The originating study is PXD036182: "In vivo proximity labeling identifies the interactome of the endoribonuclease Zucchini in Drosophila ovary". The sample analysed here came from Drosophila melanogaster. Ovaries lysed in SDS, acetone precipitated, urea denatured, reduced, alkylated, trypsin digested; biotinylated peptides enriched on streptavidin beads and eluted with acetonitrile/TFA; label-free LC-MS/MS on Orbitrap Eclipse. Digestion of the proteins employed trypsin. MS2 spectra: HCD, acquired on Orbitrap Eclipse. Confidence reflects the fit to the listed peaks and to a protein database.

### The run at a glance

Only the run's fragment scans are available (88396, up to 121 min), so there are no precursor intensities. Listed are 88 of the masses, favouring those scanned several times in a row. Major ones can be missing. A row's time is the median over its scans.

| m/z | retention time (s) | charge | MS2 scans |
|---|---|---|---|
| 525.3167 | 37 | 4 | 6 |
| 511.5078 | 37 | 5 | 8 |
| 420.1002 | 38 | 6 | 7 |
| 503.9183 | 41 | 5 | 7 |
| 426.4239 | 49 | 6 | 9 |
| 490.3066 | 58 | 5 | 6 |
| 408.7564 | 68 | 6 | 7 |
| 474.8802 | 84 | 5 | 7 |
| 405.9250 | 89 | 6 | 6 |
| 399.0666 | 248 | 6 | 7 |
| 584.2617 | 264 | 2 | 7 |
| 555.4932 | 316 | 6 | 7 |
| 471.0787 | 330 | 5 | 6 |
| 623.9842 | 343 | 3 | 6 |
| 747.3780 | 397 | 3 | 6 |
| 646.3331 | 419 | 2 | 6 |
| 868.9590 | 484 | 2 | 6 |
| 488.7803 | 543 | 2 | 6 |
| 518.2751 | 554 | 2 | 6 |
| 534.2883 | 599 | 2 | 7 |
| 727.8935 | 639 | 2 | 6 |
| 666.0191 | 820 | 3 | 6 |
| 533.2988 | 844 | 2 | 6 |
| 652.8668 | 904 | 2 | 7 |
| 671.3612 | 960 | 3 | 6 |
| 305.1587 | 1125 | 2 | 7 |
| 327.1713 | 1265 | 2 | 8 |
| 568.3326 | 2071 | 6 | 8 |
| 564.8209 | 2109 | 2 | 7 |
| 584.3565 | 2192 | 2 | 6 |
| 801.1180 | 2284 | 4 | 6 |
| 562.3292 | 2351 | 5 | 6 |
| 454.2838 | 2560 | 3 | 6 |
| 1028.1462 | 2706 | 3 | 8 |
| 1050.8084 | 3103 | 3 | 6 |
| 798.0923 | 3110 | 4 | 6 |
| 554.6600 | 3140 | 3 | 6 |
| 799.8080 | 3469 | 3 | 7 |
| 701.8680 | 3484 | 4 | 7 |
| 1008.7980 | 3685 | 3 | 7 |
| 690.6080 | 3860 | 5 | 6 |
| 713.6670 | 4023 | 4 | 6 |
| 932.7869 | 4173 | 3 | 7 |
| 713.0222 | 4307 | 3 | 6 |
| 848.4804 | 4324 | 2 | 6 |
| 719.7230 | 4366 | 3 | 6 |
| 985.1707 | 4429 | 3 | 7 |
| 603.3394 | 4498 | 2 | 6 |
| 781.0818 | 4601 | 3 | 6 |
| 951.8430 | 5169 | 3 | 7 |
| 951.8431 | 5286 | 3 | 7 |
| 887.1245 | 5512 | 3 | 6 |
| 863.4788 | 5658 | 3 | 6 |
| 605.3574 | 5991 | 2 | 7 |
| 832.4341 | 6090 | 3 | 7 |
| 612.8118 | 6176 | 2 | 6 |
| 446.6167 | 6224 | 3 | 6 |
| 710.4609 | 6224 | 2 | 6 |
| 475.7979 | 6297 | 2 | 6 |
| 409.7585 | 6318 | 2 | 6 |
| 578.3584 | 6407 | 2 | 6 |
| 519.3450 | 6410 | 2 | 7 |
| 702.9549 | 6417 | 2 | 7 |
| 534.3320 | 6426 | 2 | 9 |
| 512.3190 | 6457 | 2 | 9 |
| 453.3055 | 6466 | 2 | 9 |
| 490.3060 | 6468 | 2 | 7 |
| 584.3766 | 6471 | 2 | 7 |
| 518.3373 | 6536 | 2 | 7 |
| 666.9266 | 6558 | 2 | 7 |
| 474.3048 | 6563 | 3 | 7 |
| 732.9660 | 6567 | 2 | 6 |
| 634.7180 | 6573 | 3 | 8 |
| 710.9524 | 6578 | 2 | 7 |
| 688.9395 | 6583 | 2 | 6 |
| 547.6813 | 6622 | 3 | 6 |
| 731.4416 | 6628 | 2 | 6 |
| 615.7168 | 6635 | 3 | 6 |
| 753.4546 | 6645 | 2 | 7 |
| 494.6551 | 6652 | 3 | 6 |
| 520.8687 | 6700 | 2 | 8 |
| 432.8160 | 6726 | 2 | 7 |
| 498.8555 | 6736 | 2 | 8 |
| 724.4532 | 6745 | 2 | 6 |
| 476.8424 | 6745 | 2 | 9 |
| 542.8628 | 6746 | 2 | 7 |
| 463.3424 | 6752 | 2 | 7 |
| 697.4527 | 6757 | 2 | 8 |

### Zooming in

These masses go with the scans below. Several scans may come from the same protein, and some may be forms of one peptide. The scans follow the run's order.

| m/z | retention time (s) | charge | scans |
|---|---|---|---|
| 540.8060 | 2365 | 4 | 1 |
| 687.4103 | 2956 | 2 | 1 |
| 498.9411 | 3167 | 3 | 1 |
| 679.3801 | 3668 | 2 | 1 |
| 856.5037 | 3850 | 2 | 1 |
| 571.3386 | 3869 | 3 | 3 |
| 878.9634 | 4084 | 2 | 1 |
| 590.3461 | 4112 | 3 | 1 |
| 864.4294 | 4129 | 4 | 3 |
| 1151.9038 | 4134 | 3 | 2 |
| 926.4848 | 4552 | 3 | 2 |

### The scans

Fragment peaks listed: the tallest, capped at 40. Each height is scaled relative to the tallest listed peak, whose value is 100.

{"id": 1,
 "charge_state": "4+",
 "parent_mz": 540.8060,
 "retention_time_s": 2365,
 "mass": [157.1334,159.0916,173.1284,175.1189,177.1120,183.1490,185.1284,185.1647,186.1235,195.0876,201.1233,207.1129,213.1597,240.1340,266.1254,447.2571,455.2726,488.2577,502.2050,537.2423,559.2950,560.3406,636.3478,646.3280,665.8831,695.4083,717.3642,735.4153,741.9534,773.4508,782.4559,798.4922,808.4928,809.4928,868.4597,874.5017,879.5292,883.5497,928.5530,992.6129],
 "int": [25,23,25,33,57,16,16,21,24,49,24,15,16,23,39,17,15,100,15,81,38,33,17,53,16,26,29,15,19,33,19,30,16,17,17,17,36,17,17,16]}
Peak labels: 175.1189 y1, 488.2577 y4, 559.2950 y5, 646.3280 y6, 717.3642 y7, 665.8831 b12^2
Likeliest peptide: MTALKKALIC(cam)TVLASAGQQR
Confidence in the match: fairly high
Also possible: none
Protein: COP9 signalosome complex subunit 4 (CSN4, Q9V345)
Looks chimeric with: MKYILVTGGVISGVGK (3+, m/z 541.32): 447.2571 y5, 560.3406 y6, 773.4508 y9, 874.5017 y10

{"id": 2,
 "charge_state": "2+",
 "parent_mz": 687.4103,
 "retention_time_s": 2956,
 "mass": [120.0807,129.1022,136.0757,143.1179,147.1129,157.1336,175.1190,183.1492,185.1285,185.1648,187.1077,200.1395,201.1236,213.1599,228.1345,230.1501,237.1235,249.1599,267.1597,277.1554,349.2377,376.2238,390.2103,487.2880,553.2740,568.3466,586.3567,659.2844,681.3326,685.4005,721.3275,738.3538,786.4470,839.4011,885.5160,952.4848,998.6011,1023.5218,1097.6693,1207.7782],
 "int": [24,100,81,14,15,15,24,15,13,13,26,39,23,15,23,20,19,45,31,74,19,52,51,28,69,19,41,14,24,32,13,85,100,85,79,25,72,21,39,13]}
Peak labels: 175.1190 y1, 685.4005 y6, 786.4470 y7, 885.5160 y8, 998.6011 y9, 1097.6693 y10, 277.1554 b2, 376.2238 b3, 249.1599 a2, 136.0757 immonium Y
Likeliest peptide: LYVLVTSVNPLR
Confidence in the match: high
Also possible: none
Protein: Tubulin tyrosine ligase-like 4A, isoform D (TTLL4A, Q8IPB2)
Looks chimeric with: VGTTKVPLTSALKAKILALTGQYGTGR (4+, m/z 686.91): 390.2103 y4, 487.2880 b5, 553.2740 y5, 586.3567 b6, 681.3326 y6, 738.3538 y7, 839.4011 y8, 952.4848 y9, 1023.5218 y10

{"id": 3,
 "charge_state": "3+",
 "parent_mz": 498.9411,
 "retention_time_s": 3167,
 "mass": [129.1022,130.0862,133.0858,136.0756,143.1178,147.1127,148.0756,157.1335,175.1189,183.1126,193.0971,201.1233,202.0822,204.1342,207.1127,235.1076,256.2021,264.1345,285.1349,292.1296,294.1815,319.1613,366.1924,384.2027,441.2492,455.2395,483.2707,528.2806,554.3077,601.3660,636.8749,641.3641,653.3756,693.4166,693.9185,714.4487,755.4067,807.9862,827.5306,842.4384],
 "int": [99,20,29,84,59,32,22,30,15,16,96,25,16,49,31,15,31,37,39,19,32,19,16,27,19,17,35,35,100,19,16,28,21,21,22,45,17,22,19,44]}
Peak labels: 147.1127 y1, 294.1815 y2, 441.2492 y3, 528.2806 y4, 641.3641 y5, 755.4067 y6, 842.4384 y7, 285.1349 b2, 384.2027 b3, 483.2707 b4, 554.3077 b5, 653.3756 b6, 129.1022 y1-H2O, 130.0862 y1-NH3, 366.1924 b3-H2O
Likeliest peptide: HFVVAVSNLSFFK
Confidence in the match: high
Also possible: none
Protein: AT30094p (Dmel\CG31717, Q8T8T9)

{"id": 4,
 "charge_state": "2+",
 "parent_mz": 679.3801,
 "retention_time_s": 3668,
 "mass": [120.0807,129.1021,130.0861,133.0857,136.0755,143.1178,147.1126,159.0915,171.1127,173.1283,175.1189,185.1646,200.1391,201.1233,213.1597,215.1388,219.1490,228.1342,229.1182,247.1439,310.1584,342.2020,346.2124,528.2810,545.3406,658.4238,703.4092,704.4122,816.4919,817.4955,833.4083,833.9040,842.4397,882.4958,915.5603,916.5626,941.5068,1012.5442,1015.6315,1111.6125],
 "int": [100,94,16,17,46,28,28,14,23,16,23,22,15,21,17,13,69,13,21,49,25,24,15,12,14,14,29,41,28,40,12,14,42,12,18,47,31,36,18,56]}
Relative to scan 3, this peptide measures about 137.06 Da lighter. Shared peaks include scan 3's y1, y4 and y7. Moved by the same mass: that scan's b3 to 247.1439 (b2 here), b4 to 346.2124 (b3 here).
Peak labels: 147.1126 y1, 528.2810 y4, 842.4397 y7, 941.5068 y8, 1012.5442 y9, 1111.6125 y10, 247.1439 b2, 346.2124 b3, 129.1021 y1-H2O, 130.0861 y1-NH3, 219.1490 a2, 120.0807 immonium F
Likeliest peptide: FVVAVSNLSFFK
Confidence in the match: high
Also possible: none
Protein: AT30094p (Dmel\CG31717, Q8T8T9)

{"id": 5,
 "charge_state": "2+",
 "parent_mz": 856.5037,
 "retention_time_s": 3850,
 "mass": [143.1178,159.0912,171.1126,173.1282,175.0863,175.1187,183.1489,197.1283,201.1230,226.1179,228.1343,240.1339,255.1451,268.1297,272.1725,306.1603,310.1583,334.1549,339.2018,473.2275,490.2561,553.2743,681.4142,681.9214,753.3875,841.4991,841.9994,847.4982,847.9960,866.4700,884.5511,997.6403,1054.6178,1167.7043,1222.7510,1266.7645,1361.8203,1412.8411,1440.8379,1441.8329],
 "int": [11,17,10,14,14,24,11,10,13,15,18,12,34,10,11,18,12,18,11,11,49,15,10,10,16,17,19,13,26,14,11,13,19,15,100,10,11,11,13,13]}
Peak labels: 175.1187 y1, 272.1725 y2, 884.5511 y8, 997.6403 y9, 1222.7510 y11, 334.1549 b2, 490.2561 b3, 1054.6178 b8, 1167.7043 b9, 1266.7645 b10, 1440.8379 b12, 255.1451 y2-NH3, 1361.8203 y12-NH3, 681.4142 y12-NH3^2, 473.2275 b3-NH3, 306.1603 a2, 1412.8411 a12, 847.4982 parent-H2O^2, 847.9960 parent-NH3^2, 226.1179 int PQ, 339.2018 int PQI, 159.0912 immonium W, 681.9214 y12-NH3^2 M+1, 1441.8329 b12 M+1
Likeliest peptide: FWRPQILLLVSSPR
Confidence in the match: high
Also possible: none
Protein: Solute carrier family 12 member 9 (Dmel\CG10413, Q9VJ75)

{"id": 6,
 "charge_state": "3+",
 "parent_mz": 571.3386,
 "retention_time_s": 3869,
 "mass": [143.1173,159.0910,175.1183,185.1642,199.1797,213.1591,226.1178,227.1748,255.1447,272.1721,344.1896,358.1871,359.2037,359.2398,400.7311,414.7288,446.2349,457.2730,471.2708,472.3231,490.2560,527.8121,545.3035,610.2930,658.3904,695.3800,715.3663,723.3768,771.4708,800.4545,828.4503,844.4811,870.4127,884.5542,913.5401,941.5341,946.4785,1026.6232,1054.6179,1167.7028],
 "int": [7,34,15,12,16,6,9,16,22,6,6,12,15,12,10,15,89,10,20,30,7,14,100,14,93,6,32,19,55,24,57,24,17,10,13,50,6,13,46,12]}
Same neutral mass as scan 5, at another charge and at about the same time. The peaks in common include that scan's b3, b8, b9, y1, y2 and y8.
Peak labels: 175.1183 y1, 272.1721 y2, 359.2037 y3, 446.2349 y4, 545.3035 y5, 658.3904 y6, 771.4708 y7, 884.5542 y8, 490.2560 b3, 715.3663 b5, 358.1871 b5^2, 828.4503 b6, 414.7288 b6^2, 941.5341 b7, 471.2708 b7^2, 1054.6179 b8, 527.8121 b8^2, 1167.7028 b9, 255.1447 y2-NH3, 800.4545 a6, 913.5401 a7, 1026.6232 a8, 185.1642 int LV-CO, 199.1797 int IL-CO, 213.1591 int LV, 226.1178 int PQ, 227.1748 int IL, 159.0910 immonium W
Likeliest peptide: FWRPQILLLVSSPR
Confidence in the match: high
Also possible: none
Protein: Solute carrier family 12 member 9 (Dmel\CG10413, Q9VJ75)

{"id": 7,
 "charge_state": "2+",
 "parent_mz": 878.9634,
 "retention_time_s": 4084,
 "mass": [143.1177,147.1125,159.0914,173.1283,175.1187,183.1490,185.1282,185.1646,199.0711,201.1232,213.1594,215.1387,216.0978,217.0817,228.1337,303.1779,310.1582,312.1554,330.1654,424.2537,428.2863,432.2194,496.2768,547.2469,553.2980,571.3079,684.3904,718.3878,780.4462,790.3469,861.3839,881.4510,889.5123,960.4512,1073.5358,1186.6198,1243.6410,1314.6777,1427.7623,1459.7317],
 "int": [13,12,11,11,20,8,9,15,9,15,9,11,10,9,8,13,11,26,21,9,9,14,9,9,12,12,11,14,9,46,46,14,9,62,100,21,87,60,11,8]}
Peak labels: 175.1187 y1, 303.1779 y2, 432.2194 y3, 547.2469 y4, 790.3469 y6, 861.3839 y7, 960.4512 y8, 1073.5358 y9, 1186.6198 y10, 1243.6410 y11, 1314.6777 y12, 1427.7623 y13, 217.0817 b2, 330.1654 b3, 571.3079 b6, 684.3904 b7, 199.0711 b2-H2O, 312.1554 b3-H2O, 496.2768 b5-H2O, 553.2980 b6-H2O, 173.1283 int SL-CO, 185.1282 int LA, 185.1646 int IV-CO, 201.1232 int SL, 213.1594 int IV, 228.1337 int VAG, 159.0914 immonium W
Likeliest peptide: ESLLAGIIVAGWDEQR
Confidence in the match: high
Also possible: none
Protein: Proteasome subunit beta (Prosbeta1, Q95SA6)

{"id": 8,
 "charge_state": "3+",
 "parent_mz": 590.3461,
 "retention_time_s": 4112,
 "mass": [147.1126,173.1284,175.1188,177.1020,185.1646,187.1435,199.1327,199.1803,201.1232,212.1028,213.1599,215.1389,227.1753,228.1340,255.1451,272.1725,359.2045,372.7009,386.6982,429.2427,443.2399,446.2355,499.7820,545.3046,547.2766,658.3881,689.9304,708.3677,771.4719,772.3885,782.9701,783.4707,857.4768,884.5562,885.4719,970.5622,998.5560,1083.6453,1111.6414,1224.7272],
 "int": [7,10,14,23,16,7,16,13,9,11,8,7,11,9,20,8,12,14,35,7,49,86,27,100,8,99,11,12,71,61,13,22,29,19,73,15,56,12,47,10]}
Against scan 6, this peptide measures about 57.02 Da heavier. Shared peaks include that scan's y1, y2, y3, y4, y5, y6, y7 and y8. Shifted by that mass, divided by the ion's charge: that scan's b3 to 547.2766, b5 to 772.3885, b5^2 to 386.6982, b6 to 885.4719, b6^2 to 443.2399.
Peak labels: 175.1188 y1, 272.1725 y2, 359.2045 y3, 446.2355 y4, 545.3046 y5, 658.3881 y6, 771.4719 y7, 884.5562 y8, 689.9304 y12^2, 782.9701 y13^2, 547.2766 b3, 772.3885 b5, 386.6982 b5^2, 885.4719 b6, 443.2399 b6^2, 998.5560 b7, 499.7820 b7^2, 1111.6414 b8, 1224.7272 b9, 255.1451 y2-NH3, 177.1020 a1, 857.4768 a6, 970.5622 a7, 1083.6453 a8, 185.1646 int LV-CO, 199.1803 int IL-CO, 213.1599 int LV, 227.1753 int IL, 783.4707 y13^2 M+1
Likeliest peptide: (cam)-FWRPQILLLVSSPR
Confidence in the match: fairly high
Also possible: none
Protein: Solute carrier family 12 member 9 (Dmel\CG10413, Q9VJ75)

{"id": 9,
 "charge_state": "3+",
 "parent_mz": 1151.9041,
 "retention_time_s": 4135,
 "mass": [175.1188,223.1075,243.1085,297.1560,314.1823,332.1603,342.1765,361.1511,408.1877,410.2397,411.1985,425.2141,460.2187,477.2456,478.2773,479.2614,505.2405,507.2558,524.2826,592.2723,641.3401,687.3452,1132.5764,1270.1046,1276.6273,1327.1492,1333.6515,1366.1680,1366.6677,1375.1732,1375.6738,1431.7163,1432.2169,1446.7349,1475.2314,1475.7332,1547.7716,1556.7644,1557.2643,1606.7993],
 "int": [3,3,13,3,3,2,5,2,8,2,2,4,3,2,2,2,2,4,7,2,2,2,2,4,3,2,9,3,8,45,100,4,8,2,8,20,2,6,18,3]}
Peak labels: 175.1188 y1, 478.2773 y4, 641.3401 y5, 1132.5764 y10, 1276.6273 y12, 1333.6515 y13, 1446.7349 y14, 1547.7716 y15, 1270.1046 y24^2, 1375.1732 y26^2, 1431.7163 y27^2, 1475.2314 y28^2, 1556.7644 y29^2, 243.1085 b3, 342.1765 b4, 505.2405 b5, 592.2723 b6, 1366.1680 y26-H2O^2, 1366.6677 y26-NH3^2, 687.3452 b7-H2O, 314.1823 a4, 477.2456 a5, 1375.6738 y26^2 M+1, 1432.2169 y27^2 M+1, 1475.7332 y28^2 M+1, 1557.2643 y29^2 M+1
Likeliest peptide: GGQVYSIPLGGMLTRESC(cam)TIGGSGSSFIYGFVR
Confidence in the match: fairly high
Also possible: none
Protein: Proteasome subunit beta (Prosbeta1, Q95SA6)

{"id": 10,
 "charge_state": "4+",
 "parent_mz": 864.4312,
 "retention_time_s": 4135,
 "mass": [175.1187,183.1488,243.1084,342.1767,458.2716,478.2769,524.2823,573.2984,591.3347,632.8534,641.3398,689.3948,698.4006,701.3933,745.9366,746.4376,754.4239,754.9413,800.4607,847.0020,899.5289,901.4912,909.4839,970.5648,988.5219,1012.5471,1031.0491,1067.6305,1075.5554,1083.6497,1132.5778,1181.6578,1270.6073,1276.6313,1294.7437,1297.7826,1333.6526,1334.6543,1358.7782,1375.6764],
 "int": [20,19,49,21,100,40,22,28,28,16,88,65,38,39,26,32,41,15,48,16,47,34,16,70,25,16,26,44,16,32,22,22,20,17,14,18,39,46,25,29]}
Peak labels: 175.1187 y1, 478.2769 y4, 641.3398 y5, 754.4239 y6, 901.4912 y7, 988.5219 y8, 1075.5554 y9, 1132.5778 y10, 1276.6313 y12, 1333.6526 y13, 243.1084 b3, 342.1767 b4, 1334.6543 y13 M+1
Likeliest peptide: GGQVYSIPLGGMLTRESC(cam)TIGGSGSSFIYGFVR via the M+1 peak
Confidence in the match: fairly high
Also possible: none
Protein: Proteasome subunit beta (Prosbeta1, Q95SA6)

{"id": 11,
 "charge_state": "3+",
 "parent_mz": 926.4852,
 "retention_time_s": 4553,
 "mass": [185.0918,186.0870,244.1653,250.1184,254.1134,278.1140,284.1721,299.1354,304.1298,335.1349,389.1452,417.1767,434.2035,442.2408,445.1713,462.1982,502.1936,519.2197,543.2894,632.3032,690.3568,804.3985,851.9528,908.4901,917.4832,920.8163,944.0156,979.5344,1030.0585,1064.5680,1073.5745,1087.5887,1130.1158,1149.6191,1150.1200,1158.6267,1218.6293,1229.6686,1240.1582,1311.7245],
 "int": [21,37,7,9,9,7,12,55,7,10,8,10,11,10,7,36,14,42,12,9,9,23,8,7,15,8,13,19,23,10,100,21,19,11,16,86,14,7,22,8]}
Peak labels: 284.1721 y2, 442.2408 y4, 543.2894 y5, 690.3568 y6, 804.3985 y7, 917.4832 y8, 1087.5887 y10, 1218.6293 y11, 851.9528 y15^2, 908.4901 y16^2, 944.0156 y17^2, 979.5344 y18^2, 1030.0585 y19^2, 1073.5745 y20^2, 1130.1158 y21^2, 1158.6267 y22^2, 1240.1582 y23^2, 185.0918 b2, 299.1354 b3, 462.1982 b4, 519.2197 b5, 632.3032 b6, 1064.5680 y20-H2O^2, 1149.6191 y22-H2O^2, 1150.1200 y22-NH3^2, 445.1713 b4-NH3, 502.1936 b5-NH3, 434.2035 a4, 920.8163 parent-NH3^3, 186.0870 int AN, 250.1184 int NY-CO, 278.1140 int NY, 335.1349 int NYG
Likeliest peptide: (ac)-AANYGISTAALRSQLMGLINFTGTHK
Confidence in the match: high
Also possible: none
Protein: COP9 signalosome complex subunit 4 (CSN4, Q9V345)

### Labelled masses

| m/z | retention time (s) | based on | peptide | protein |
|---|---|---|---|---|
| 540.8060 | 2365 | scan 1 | MTALKKALIC(cam)TVLASAGQQR | CSN4 |
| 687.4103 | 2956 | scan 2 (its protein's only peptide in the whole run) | LYVLVTSVNPLR | TTLL4A (rests on one peptide) |
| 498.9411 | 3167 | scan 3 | HFVVAVSNLSFFK | AT30094p (Q8T8T9) |
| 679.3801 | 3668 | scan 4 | FVVAVSNLSFFK | AT30094p (Q8T8T9) |
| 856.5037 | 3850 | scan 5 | FWRPQILLLVSSPR | Solute carrier family 12 member 9 (Q9VJ75) |
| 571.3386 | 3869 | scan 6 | FWRPQILLLVSSPR | Solute carrier family 12 member 9 (Q9VJ75) |
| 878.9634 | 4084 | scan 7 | ESLLAGIIVAGWDEQR | Prosbeta1 |
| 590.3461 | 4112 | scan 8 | (cam)-FWRPQILLLVSSPR | Solute carrier family 12 member 9 (Q9VJ75) |
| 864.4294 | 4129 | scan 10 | GGQVYSIPLGGMLTRESC(cam)TIGGSGSSFIYGFVR via the M+1 peak | Prosbeta1 |
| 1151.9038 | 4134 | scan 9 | GGQVYSIPLGGMLTRESC(cam)TIGGSGSSFIYGFVR | Prosbeta1 |
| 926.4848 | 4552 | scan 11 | (ac)-AANYGISTAALRSQLMGLINFTGTHK | CSN4 |

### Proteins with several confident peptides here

- Scans 1 and 11: 2 peptides of COP9 signalosome complex subunit 4 (CSN4, Q9V345). These scans cover residues 2-27 and 230-249 of its 407 residues.
- Scans 3 and 4: 2 peptides of AT30094p (Dmel\CG31717, Q8T8T9). These scans cover residues 21-33 of its 204 residues.
- Scans 7, 9 and 10: 2 peptides of Proteasome subunit beta (Prosbeta1, Q95SA6). These scans cover residues 107-155 of its 224 residues.